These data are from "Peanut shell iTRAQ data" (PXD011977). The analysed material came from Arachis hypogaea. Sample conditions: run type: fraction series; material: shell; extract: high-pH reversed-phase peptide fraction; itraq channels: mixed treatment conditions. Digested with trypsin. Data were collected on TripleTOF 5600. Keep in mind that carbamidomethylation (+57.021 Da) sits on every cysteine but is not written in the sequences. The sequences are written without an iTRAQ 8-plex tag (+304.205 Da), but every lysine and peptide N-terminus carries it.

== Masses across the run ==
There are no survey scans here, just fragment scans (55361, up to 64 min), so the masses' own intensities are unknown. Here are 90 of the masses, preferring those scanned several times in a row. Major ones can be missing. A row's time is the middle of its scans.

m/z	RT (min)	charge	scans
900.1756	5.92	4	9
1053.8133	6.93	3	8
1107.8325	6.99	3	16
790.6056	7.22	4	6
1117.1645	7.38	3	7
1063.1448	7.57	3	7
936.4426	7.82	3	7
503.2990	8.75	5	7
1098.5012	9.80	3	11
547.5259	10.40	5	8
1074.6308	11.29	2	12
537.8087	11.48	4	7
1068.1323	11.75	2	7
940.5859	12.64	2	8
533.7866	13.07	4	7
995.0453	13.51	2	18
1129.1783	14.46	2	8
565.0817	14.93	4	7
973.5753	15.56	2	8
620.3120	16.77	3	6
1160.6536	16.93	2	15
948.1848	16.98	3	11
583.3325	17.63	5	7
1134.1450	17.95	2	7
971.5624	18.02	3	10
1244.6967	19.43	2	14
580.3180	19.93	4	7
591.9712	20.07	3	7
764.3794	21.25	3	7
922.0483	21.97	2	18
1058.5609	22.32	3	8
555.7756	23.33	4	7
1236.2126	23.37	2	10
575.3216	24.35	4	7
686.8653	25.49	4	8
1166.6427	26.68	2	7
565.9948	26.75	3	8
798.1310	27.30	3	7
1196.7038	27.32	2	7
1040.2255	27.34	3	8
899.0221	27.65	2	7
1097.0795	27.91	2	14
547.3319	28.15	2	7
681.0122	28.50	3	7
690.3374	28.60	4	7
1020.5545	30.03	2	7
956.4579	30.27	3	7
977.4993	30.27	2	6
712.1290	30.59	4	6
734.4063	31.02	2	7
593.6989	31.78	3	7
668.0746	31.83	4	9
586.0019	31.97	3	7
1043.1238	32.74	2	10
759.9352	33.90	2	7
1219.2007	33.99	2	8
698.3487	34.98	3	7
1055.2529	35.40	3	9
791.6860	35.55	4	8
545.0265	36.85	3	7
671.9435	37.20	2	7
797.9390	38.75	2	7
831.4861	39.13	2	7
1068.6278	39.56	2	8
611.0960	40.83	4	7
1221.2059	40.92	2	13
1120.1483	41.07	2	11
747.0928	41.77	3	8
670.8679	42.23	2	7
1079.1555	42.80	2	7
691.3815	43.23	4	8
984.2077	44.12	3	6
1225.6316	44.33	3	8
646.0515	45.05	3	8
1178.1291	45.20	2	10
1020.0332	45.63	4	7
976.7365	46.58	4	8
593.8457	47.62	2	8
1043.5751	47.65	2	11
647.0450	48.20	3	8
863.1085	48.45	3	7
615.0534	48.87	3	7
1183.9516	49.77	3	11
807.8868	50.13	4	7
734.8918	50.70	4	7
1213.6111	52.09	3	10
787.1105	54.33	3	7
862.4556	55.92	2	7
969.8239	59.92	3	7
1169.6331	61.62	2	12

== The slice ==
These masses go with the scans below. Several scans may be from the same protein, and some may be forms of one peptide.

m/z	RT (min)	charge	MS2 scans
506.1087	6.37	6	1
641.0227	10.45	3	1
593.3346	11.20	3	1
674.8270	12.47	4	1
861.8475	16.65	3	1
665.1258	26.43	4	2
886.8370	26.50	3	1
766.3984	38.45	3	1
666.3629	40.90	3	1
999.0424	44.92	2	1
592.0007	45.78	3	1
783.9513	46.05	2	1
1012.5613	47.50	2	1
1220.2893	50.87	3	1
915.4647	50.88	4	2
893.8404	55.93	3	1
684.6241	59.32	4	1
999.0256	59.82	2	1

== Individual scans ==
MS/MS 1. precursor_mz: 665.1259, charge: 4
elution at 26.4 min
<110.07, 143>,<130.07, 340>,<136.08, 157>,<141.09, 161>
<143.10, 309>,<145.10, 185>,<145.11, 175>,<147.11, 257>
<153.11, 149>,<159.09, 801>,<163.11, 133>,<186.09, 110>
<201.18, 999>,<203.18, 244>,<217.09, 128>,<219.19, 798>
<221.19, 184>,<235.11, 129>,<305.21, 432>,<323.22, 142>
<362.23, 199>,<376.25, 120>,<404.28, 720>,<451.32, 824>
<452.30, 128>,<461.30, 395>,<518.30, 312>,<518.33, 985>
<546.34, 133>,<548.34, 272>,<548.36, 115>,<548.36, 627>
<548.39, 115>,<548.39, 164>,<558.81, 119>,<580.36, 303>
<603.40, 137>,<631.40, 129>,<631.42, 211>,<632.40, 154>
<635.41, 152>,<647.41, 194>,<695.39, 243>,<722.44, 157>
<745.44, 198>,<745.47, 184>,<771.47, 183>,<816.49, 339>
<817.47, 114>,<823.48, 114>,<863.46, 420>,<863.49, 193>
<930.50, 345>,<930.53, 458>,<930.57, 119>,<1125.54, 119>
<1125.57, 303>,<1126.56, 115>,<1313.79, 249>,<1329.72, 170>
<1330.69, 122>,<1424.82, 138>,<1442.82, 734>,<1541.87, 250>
Matched peaks: 159.09 imm W; 305.21 cleaved tag; 404.28 b1; 451.32 y1; 518.33 b2; 580.36 y2; 631.40 b3; 695.39 y3; 745.44 b4; 771.47 y8^2; 816.49 b5; 930.53 b6; 1313.79 y6; 1424.82 y7-H2O; 1442.82 y7; 1541.87 y8
Candidate: VNINANWVESVKDEK - high, 99%
Protein: Aminopeptidase (Ahy_A07g033251, A0A445C8Y0)

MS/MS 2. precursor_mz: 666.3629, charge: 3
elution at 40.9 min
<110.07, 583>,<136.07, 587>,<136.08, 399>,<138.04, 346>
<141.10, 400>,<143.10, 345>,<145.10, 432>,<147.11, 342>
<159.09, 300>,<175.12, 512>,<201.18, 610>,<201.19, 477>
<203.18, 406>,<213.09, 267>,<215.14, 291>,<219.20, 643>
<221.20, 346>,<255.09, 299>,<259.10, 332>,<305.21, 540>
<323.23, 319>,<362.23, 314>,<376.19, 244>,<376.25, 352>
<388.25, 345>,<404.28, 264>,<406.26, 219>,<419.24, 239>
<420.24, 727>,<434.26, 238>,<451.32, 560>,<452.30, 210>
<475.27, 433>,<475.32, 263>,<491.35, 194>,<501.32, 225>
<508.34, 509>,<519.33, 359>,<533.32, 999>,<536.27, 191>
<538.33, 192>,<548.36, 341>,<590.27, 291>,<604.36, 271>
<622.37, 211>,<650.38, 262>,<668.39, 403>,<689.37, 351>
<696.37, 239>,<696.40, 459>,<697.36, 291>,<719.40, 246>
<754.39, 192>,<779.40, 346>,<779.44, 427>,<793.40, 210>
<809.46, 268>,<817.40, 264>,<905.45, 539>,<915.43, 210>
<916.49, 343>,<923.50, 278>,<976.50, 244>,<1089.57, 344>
Matched peaks: 136.07 imm Y; 175.12 y1; 305.21 cleaved tag; 376.19 y4; 420.24 b1; 475.27 y5; 533.32 b2; 668.39 a3; 689.37 y7; 696.37 b3; 809.46 b4; 817.40 y8; 916.49 y9; 923.50 b5
Candidate: DLYINSAVQVDVSGGR - high, 99%
Protein: 40S ribosomal protein S7 (Ahy_A05g023014, A0A445D2N6)

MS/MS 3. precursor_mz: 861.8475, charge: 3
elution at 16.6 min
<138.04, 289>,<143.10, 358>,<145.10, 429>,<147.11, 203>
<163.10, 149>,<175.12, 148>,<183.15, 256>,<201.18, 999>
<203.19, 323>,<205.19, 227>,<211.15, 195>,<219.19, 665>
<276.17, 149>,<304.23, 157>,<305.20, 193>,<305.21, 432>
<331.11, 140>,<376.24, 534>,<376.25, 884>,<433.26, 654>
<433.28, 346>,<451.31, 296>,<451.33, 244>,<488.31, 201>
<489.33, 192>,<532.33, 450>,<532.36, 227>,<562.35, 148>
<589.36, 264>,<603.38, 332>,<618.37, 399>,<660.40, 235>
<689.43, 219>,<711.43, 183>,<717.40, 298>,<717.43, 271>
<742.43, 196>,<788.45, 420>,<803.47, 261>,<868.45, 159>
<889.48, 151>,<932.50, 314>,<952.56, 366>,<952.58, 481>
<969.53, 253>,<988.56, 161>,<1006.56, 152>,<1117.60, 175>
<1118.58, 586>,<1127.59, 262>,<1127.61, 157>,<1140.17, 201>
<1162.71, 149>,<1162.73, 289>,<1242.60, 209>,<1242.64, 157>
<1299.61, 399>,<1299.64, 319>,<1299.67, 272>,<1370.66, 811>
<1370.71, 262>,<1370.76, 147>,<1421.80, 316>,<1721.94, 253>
Matched peaks: 305.21 cleaved tag; 376.25 b1; 489.33 b2; 562.35 y2-NH3; 618.37 b3; 742.43 y3; 803.47 b5; 932.50 b6; 952.58 y5; 1162.71 y7; 1421.80 b8
Candidate: AIEANEGKPLPLYQK - high, 99%
Protein: Mitochondrial dicarboxylate/tricarboxylate transporter DTC (Ahy_B10g106520, A0A444XBQ4)

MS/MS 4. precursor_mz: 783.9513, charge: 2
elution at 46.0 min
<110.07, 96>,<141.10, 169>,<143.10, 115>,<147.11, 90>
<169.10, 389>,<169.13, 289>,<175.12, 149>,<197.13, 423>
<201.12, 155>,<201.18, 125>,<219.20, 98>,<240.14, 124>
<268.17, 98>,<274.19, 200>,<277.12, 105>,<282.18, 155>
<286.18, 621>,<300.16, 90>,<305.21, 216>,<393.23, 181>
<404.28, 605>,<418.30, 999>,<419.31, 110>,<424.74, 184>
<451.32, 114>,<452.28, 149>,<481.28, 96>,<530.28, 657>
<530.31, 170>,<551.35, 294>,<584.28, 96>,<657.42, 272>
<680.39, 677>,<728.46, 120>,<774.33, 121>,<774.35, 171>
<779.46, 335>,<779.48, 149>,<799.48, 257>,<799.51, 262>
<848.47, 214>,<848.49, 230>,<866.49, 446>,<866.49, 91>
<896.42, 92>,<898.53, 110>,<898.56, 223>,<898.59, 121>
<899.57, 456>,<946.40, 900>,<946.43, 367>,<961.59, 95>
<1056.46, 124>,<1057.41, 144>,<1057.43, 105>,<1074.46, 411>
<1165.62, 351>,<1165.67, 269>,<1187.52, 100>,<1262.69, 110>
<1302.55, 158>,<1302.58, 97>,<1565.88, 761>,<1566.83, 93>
Matched peaks: -
Candidate: unassigned
Part of the spectrum fits: VFEVSLADLQGDEDHAFR/3 at m/z 784.73, with 175.12 y1; 393.23 y3; 530.28 y4; 551.35 b2; 680.39 b3; 774.35 y6; 779.46 b4; 866.49 b5; 946.40 y8; 1074.46 y9; 1302.58 y11

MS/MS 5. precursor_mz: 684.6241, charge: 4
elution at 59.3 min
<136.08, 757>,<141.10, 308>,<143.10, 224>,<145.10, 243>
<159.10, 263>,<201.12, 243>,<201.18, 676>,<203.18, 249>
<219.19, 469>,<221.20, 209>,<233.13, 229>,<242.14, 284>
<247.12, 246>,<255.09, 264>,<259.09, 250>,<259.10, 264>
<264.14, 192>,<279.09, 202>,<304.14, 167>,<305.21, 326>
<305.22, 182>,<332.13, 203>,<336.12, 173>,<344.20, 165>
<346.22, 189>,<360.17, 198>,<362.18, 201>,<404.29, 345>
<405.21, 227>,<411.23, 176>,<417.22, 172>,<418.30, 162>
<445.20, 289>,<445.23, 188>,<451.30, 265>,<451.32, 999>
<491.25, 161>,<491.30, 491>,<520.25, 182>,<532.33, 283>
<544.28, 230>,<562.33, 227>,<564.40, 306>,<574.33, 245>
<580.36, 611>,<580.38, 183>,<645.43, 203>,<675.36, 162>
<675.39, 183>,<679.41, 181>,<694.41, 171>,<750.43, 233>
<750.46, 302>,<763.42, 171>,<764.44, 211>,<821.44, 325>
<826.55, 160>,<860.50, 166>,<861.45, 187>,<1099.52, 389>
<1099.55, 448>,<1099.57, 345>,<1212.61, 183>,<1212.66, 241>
Matched peaks: 136.08 imm Y; 305.21 cleaved tag; 405.21 IQY internal; 451.32 y1; 574.33 b2-H2O; 580.36 y2; 675.39 b3-H2O; 750.46 y4; 821.44 b5; 860.50 y5-H2O; 1099.55 b7; 1212.61 b8
Candidate: WTTAGYDLIQYLQQGIEK - fairly high, 90%
Protein: 1-phosphatidylinositol 4-kinase (Ahy_A08g038202, A0A445BT37)

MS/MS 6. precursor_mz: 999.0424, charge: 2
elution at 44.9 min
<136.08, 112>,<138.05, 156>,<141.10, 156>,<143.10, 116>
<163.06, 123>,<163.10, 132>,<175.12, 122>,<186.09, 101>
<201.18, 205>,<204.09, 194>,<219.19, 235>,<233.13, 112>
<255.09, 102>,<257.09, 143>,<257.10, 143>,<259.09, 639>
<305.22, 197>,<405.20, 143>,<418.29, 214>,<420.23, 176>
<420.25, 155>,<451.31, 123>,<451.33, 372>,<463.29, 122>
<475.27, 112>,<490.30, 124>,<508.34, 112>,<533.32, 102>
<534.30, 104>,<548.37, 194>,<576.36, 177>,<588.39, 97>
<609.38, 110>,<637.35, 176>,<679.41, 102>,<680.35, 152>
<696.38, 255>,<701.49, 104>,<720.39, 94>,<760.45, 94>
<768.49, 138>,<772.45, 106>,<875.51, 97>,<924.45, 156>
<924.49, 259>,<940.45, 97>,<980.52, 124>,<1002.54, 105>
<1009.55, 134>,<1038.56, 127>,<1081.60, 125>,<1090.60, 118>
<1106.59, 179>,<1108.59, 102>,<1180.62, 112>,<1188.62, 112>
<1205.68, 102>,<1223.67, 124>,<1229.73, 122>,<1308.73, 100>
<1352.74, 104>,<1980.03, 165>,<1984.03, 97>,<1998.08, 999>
Same neutral mass as scan 2, at another charge, but 4 min later. Shared peaks include that scan's b2, b3, y1 and y5.
Matched peaks: 136.08 imm Y; 175.12 y1; 475.27 y5; 533.32 b2; 696.38 b3; 1081.60 b7; 1188.62 y12; 1308.73 b9
Candidate: DLYINSAVQVDVSGGR - fairly high, 90%
Protein: 40S ribosomal protein S7 (Ahy_A05g023014, A0A445D2N6)

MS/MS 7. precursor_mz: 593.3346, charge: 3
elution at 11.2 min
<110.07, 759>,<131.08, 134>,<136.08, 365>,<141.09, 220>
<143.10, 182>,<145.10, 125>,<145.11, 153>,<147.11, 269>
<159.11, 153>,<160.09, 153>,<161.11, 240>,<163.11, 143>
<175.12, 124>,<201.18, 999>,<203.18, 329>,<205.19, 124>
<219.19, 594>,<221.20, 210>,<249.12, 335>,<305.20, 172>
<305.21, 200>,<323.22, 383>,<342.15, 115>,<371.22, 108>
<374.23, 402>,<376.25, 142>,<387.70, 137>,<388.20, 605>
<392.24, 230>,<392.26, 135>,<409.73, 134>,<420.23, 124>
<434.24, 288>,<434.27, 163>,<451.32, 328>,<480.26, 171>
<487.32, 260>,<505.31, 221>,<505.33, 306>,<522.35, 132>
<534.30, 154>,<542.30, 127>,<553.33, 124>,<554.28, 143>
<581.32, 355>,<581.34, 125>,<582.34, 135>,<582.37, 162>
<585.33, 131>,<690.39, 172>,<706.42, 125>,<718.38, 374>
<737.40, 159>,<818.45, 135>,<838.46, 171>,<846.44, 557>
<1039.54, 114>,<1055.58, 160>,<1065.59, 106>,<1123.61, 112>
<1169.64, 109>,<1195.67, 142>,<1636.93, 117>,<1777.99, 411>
Matched peaks: 136.08 imm Y; 451.32 y1; 542.30 b7^2; 582.37 y2; 706.42 b3-NH3; 838.46 b4; 1055.58 y7; 1065.59 b7-H2O
Candidate: YRVDGSTIMK - fairly high, 90%
Protein: 40S ribosomal protein S7 (Ahy_A05g023014, A0A445D2N6)

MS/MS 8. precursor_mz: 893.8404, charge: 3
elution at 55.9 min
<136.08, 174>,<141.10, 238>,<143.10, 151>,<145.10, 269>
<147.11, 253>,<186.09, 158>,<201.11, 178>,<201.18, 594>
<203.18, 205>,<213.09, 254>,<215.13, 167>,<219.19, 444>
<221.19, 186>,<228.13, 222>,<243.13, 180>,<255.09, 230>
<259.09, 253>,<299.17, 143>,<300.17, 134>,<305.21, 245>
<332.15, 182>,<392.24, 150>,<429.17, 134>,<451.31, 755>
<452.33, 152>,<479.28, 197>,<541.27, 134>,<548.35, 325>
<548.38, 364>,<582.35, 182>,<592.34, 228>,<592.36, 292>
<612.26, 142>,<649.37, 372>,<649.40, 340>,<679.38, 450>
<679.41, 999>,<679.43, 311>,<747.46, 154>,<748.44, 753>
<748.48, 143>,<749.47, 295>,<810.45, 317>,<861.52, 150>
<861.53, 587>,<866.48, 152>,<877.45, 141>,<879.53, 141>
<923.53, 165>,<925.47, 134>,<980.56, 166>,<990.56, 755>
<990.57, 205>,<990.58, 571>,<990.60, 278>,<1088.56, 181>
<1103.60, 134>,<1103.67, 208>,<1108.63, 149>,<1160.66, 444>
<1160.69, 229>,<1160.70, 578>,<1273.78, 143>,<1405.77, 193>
Matched peaks: 305.21 cleaved tag; 392.24 b1; 479.28 b2; 582.35 y2; 592.36 b3; 679.41 y3; 748.44 b5; 810.45 y4; 861.53 b6; 923.53 y5; 980.56 y6; 990.58 b7; 1103.67 b8; 1108.63 y7; 1160.69 b9; 1273.78 b10
Candidate: SSIGVLELGILNAQGLMPMK - high, 99%
Protein: C2 domain-containing protein (Ahy_A06g026665, A0A445CL95)

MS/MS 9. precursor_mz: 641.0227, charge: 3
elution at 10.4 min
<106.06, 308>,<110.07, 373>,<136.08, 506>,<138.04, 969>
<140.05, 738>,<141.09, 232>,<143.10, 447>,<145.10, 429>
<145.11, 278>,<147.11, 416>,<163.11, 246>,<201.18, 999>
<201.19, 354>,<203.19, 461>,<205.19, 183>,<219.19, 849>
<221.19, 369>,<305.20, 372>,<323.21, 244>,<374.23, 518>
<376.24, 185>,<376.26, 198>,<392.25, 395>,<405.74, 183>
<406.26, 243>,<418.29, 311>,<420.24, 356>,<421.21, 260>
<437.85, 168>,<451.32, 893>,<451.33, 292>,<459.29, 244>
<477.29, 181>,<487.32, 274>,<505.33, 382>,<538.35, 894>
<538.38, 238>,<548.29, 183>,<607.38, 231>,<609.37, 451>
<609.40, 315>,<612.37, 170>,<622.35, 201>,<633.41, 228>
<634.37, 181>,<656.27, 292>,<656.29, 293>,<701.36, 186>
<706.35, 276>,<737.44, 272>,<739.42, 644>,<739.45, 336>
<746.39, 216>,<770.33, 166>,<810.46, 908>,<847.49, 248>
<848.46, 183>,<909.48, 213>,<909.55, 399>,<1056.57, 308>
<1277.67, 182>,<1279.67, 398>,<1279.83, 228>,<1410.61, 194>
Matched peaks: 136.08 imm Y; 305.20 y3^2; 451.32 y1; 459.29 b2-H2O; 477.29 b2; 538.35 y2; 609.40 y3; 612.37 a3; 622.35 b3-H2O; 737.44 y4; 739.42 b4; 810.46 b5; 847.49 y5-H2O; 848.46 y5-NH3; 909.55 b6; 1056.57 b7
Candidate: ATYVAVM[Oxidation]QQASK - high, 99%
Protein: Aminopeptidase (Ahy_A07g033251, A0A445C8Y0)

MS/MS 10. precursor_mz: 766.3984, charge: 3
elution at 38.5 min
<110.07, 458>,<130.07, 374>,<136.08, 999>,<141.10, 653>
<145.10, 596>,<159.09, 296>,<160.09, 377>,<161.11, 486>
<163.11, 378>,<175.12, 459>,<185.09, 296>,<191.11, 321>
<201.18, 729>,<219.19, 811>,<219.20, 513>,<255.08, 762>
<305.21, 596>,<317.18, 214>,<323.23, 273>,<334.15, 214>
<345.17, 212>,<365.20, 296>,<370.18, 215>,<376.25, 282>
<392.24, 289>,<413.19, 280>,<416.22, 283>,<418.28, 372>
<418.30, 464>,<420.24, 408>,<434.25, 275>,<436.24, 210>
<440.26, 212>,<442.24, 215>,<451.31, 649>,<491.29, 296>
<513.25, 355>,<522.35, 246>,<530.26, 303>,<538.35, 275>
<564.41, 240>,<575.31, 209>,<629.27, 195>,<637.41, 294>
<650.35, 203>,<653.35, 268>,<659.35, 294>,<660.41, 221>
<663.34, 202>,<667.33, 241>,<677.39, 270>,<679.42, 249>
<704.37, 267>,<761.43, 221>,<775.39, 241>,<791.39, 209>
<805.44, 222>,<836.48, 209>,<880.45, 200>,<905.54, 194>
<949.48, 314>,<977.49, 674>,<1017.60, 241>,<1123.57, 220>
Matched peaks: 110.07 imm H; 175.12 y1; 305.21 cleaved tag; 416.22 y4; 491.29 b1; 513.25 y5-NH3; 530.26 y5; 667.33 y6; 977.49 b5
Candidate: WLEDELELNALHNPGSR - fairly high, 90%
Protein: 1-phosphatidylinositol 4-kinase (Ahy_A08g038202, A0A445BT37)

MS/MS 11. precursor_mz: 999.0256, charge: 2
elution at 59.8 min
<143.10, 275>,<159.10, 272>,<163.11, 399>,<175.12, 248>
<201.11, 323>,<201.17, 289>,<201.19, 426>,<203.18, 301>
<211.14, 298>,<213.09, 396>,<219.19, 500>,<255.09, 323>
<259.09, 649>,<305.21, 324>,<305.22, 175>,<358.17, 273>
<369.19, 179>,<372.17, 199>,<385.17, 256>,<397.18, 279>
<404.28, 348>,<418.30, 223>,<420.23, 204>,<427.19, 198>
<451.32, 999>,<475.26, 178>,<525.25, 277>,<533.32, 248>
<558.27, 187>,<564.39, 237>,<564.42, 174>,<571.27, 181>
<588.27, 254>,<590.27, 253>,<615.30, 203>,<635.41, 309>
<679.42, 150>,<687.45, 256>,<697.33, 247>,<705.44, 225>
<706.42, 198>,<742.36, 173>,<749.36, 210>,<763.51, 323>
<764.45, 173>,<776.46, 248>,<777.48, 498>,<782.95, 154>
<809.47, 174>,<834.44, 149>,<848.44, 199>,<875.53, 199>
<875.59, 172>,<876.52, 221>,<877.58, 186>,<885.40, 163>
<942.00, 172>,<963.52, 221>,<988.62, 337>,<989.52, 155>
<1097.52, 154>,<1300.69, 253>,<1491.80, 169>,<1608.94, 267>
Same neutral mass as scan 2, at another charge, but 19 min later. Recurring here: that scan's b1, b2, b4, y1 and y5.
Matched peaks: 175.12 y1; 420.23 b1; 475.26 y5; 533.32 b2; 809.47 b4
Candidate: DLYINSAVQVDVSGGR - fairly high, 90%
Protein: 40S ribosomal protein S7 (Ahy_A05g023014, A0A445D2N6)

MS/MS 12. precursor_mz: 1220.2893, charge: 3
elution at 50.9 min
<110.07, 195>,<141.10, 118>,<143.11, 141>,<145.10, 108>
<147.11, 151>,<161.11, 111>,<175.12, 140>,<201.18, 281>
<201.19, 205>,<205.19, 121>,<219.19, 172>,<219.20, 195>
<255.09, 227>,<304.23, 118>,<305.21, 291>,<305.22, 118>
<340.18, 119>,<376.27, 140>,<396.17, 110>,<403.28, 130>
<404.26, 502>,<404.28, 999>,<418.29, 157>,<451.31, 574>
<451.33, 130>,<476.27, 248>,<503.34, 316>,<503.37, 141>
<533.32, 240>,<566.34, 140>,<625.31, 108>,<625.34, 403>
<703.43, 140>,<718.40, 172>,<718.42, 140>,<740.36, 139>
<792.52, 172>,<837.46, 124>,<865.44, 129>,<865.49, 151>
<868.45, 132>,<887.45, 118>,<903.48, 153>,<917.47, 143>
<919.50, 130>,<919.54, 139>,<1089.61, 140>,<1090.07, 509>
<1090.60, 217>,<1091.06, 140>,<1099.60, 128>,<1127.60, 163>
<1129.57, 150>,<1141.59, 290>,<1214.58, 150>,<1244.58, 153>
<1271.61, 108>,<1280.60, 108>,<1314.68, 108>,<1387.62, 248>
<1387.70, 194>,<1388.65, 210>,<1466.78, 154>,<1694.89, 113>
Matched peaks: 110.07 imm H; 175.12 y1; 418.29 b1; 533.32 b2; 625.34 y5; 703.43 b4; 740.36 y6; 1099.60 a8; 1127.60 b8; 1129.57 y9; 1214.58 p-NH3^3; 1244.58 y10; 1466.78 b11; 1694.89 b13
Candidate: LDGLAESHPIEVEVNHAGEIDEIFDSISYR - fairly high, 90%
Protein: Aminopeptidase (Ahy_A07g033251, A0A445C8Y0)

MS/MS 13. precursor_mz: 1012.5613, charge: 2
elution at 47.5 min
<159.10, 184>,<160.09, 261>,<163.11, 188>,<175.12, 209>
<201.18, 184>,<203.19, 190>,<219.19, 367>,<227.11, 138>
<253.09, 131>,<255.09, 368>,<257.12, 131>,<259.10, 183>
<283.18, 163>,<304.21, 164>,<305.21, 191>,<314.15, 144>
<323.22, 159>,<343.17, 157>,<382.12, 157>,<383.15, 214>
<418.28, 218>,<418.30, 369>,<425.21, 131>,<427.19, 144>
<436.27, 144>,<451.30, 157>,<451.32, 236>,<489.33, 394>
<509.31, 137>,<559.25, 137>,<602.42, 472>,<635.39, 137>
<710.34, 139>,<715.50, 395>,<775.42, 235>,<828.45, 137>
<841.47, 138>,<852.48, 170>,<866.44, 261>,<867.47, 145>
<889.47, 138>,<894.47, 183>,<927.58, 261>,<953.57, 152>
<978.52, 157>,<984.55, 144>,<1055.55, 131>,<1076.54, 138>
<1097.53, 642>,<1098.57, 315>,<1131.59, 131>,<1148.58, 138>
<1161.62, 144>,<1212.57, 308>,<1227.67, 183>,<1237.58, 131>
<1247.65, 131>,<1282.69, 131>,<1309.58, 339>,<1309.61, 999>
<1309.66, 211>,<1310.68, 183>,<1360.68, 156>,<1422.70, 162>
Matched peaks: 175.12 y1; 418.30 b1; 489.33 b2; 602.42 b3; 715.50 b4; 927.58 b6; 1097.53 y10; 1212.57 y11; 1309.61 y12; 1422.70 y13
Candidate: LALLPN[Deamidated]GSPSGLFYNR - fairly high, 90%
Protein: (+)-neomenthol dehydrogenase (Ahy_A02g009450, A0A445EH18)

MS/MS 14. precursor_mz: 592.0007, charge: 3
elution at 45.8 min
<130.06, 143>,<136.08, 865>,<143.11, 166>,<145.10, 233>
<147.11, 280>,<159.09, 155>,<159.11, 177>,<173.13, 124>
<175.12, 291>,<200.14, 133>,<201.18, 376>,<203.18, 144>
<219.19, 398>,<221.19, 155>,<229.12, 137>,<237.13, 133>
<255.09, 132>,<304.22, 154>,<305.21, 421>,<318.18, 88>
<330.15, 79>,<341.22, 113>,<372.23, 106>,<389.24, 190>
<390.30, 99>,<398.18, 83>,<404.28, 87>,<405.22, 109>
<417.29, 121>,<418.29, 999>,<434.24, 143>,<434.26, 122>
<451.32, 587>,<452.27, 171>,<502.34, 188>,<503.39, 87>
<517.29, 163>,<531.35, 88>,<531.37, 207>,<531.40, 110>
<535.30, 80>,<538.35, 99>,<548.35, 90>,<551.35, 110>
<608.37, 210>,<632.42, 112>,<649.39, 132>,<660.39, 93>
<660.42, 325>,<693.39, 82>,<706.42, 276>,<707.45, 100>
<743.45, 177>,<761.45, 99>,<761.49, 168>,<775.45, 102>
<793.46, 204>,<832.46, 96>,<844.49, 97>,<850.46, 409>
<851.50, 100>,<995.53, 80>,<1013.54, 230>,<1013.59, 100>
Matched peaks: 136.08 imm Y; 175.12 y1; 305.21 cleaved tag; 389.24 y3; 390.30 a1; 418.29 b1; 502.34 y4; 503.39 a2; 531.37 b2; 632.42 a3; 649.39 y5; 660.42 b3; 706.42 y6; 743.45 b4-H2O; 761.49 b4; 775.45 y7-H2O; 793.46 y7; 832.46 y8-H2O; 850.46 y8; 995.53 y9-H2O; 1013.54 y9
Candidate: ILETYGSGFLITR - high, 99%
Protein: Aminopeptidase (Ahy_A07g033251, A0A445C8Y0)

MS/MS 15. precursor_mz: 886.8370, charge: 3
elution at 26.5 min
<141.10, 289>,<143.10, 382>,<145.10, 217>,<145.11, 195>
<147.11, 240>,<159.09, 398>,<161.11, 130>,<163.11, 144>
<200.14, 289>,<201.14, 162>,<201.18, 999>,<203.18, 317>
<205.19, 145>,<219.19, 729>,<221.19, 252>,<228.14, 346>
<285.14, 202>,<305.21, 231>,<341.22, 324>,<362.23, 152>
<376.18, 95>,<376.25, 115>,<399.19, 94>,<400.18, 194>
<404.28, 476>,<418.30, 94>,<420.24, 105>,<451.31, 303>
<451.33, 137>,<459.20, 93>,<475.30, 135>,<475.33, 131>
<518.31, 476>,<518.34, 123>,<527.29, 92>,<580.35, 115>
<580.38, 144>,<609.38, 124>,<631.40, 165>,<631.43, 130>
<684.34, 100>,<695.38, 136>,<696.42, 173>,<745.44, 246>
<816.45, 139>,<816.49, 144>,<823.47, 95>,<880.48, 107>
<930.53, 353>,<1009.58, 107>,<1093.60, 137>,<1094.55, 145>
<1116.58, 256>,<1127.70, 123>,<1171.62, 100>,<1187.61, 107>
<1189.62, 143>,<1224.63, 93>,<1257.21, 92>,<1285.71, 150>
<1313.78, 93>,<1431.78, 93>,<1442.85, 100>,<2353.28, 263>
Matched peaks: 159.09 imm W; 305.21 cleaved tag; 404.28 b1; 518.31 b2; 631.40 b3; 695.38 y3; 745.44 b4; 816.49 b5; 930.53 b6; 1127.70 y4; 1313.78 y6; 1431.78 b10; 1442.85 y7
Candidate: VNINANWVESVKDEK via the M+1 peak - high, 99%
Protein: Aminopeptidase (Ahy_A07g033251, A0A445C8Y0)

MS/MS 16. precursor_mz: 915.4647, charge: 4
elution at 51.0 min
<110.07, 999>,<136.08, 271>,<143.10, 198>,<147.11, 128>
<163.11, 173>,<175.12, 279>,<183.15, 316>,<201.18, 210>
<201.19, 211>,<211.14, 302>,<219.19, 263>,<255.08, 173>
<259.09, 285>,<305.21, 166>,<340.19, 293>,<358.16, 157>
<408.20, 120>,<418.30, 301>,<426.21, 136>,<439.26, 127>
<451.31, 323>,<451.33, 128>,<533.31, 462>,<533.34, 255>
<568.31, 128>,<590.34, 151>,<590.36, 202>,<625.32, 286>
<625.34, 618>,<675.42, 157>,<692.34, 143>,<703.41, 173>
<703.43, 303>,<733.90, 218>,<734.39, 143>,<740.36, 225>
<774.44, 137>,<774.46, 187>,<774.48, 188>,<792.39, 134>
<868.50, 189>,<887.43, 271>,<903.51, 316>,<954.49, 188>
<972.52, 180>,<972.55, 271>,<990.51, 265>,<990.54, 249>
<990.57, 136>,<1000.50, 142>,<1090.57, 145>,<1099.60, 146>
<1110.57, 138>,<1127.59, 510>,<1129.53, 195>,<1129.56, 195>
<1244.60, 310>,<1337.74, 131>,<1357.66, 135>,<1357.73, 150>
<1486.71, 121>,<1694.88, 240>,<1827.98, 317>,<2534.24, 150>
The same neutral mass as scan 12, at another charge and at about the same time. Recurring here: scan 12's b4, b8, b13, y1, y5, y6, y9 and y10.
Matched peaks: 110.07 imm H; 136.08 imm Y; 175.12 y1; 183.15 PI-CO internal; 211.14 PI internal; 340.19 PIE internal; 358.16 EVE internal; 418.30 b1; 533.31 b2; 590.34 b3; 625.34 y5; 703.43 b4; 733.90 b11^2; 740.36 y6; 774.44 b12-H2O^2; 774.46 b5; 887.43 y7; 903.51 b6; 954.49 b15^2; 972.52 b7-H2O; 990.54 b7; 1000.50 y8; 1099.60 a8; 1127.59 b8; 1129.56 y9; 1244.60 y10; 1337.74 b10; 1357.66 y11; 1486.71 y12; 1694.88 b13
Candidate: LDGLAESHPIEVEVNHAGEIDEIFDSISYR - high, 99%
Protein: Aminopeptidase (Ahy_A07g033251, A0A445C8Y0)

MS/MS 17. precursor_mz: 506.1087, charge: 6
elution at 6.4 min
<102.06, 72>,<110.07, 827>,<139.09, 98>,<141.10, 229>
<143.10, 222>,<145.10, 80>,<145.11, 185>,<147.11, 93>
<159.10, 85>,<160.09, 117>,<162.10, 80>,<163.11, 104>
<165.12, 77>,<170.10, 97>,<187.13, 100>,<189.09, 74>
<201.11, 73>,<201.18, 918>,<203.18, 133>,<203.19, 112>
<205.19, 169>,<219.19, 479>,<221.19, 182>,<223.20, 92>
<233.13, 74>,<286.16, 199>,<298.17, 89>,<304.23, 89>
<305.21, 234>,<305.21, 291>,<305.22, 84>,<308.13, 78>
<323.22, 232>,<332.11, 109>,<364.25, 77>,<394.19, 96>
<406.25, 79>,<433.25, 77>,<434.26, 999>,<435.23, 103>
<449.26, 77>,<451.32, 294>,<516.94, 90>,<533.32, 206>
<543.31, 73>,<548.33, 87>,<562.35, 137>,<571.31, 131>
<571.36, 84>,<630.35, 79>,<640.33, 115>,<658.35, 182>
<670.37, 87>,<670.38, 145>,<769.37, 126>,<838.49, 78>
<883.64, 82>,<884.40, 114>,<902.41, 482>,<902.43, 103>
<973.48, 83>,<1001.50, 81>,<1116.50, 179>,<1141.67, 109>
Matched peaks: 102.06 imm E; 110.07 imm H; 286.16 b2^2; 332.11 SED internal; 394.19 b4^2; 406.25 a1; 434.26 b1; 451.32 y1; 516.94 b8^3; 543.31 a2; 548.33 DK internal; 562.35 y4-H2O^2; 571.31 b2; 571.36 y4^2; 630.35 a3; 640.33 b3-H2O; 658.35 b3; 769.37 b4-H2O; 883.64 y2; 884.40 b5-H2O; 902.41 b5; 973.48 a6; 1001.50 b6; 1116.50 b7
Candidate: EHSEDVDKNEVEEKK - high, 99%
Protein: RanBD1 domain-containing protein (Ahy_A07g037366, A0A445CIJ3)

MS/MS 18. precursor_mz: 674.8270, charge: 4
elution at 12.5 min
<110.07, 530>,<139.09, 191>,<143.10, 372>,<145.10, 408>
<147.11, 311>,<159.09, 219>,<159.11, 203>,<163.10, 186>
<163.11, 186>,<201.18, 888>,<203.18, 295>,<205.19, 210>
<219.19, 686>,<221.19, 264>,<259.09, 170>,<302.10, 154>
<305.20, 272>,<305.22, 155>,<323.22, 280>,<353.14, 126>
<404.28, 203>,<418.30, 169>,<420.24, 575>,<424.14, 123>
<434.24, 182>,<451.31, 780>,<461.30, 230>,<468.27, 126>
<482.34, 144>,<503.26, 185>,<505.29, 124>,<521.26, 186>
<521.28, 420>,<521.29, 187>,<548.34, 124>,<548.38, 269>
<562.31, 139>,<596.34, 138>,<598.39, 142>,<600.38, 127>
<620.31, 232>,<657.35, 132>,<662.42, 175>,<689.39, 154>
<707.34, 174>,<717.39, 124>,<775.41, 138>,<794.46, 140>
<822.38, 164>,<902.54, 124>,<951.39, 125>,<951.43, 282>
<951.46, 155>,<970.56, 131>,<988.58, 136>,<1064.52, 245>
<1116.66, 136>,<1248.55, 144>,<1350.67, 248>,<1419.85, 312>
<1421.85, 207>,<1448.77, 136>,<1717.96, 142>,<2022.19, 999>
Matched peaks: 110.07 imm H; 420.24 b1; 451.31 y1; 521.29 b2; 562.31 y7^2; 598.39 y2; 717.39 b4; 1248.55 b9; 1448.77 y10
Candidate: DTPVDDGEDVPEHETGTFK - fairly high, 90%
Protein: RanBD1 domain-containing protein (Ahy_A07g037366, A0A445CIJ3)

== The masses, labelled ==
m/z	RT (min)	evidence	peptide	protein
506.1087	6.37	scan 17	EHSEDVDKNEVEEKK	RanBD1 domain-containing protein (A0A445CIJ3)
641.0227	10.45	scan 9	ATYVAVM[Oxidation]QQASK	Aminopeptidase (A0A445C8Y0)
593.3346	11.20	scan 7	YRVDGSTIMK	40S ribosomal protein S7 (A0A445D2N6)
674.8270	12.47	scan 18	DTPVDDGEDVPEHETGTFK	RanBD1 domain-containing protein (A0A445CIJ3)
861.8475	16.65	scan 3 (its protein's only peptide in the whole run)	AIEANEGKPLPLYQK	Mitochondrial dicarboxylate/tricarboxylate transporter DTC (A0A444XBQ4) (rests on one peptide)
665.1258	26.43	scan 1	VNINANWVESVKDEK	Aminopeptidase (A0A445C8Y0)
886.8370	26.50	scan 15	VNINANWVESVKDEK via the M+1 peak	Aminopeptidase (A0A445C8Y0)
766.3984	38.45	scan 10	WLEDELELNALHNPGSR	1-phosphatidylinositol 4-kinase (A0A445BT37)
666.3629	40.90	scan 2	DLYINSAVQVDVSGGR	40S ribosomal protein S7 (A0A445D2N6)
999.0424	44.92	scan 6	DLYINSAVQVDVSGGR	40S ribosomal protein S7 (A0A445D2N6)
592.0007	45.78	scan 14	ILETYGSGFLITR	Aminopeptidase (A0A445C8Y0)
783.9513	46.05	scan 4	unassigned	-
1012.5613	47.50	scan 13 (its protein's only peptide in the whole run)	LALLPN[Deamidated]GSPSGLFYNR	(+)-neomenthol dehydrogenase (A0A445EH18) (rests on one peptide)
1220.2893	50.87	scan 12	LDGLAESHPIEVEVNHAGEIDEIFDSISYR	Aminopeptidase (A0A445C8Y0)
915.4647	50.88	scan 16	LDGLAESHPIEVEVNHAGEIDEIFDSISYR	Aminopeptidase (A0A445C8Y0)
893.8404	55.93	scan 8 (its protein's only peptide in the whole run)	SSIGVLELGILNAQGLMPMK	C2 domain-containing protein (A0A445CL95) (rests on one peptide)
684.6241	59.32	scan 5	WTTAGYDLIQYLQQGIEK	1-phosphatidylinositol 4-kinase (A0A445BT37)
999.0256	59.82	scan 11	DLYINSAVQVDVSGGR	40S ribosomal protein S7 (A0A445D2N6)

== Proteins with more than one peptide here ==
- Scans 1, 9, 12, 14, 15 and 16: 4 peptides of Aminopeptidase (Ahy_A07g033251, A0A445C8Y0). These scans cover residues 389-418, 729-740, 820-832 and 874-888 of its 902 residues.
- Scans 2, 6, 7 and 11: 2 peptides of 40S ribosomal protein S7 (Ahy_A05g023014, A0A445D2N6). These scans cover residues 43-58 and 143-152 of its 191 residues.
- Scans 5 and 10: 2 peptides of 1-phosphatidylinositol 4-kinase (Ahy_A08g038202, A0A445BT37). These scans cover residues 774-790 and 2026-2043 of its 2043 residues.
- Scans 17 and 18: 2 peptides of RanBD1 domain-containing protein (Ahy_A07g037366, A0A445CIJ3). These scans cover residues 23-41 and 168-182 of its 447 residues.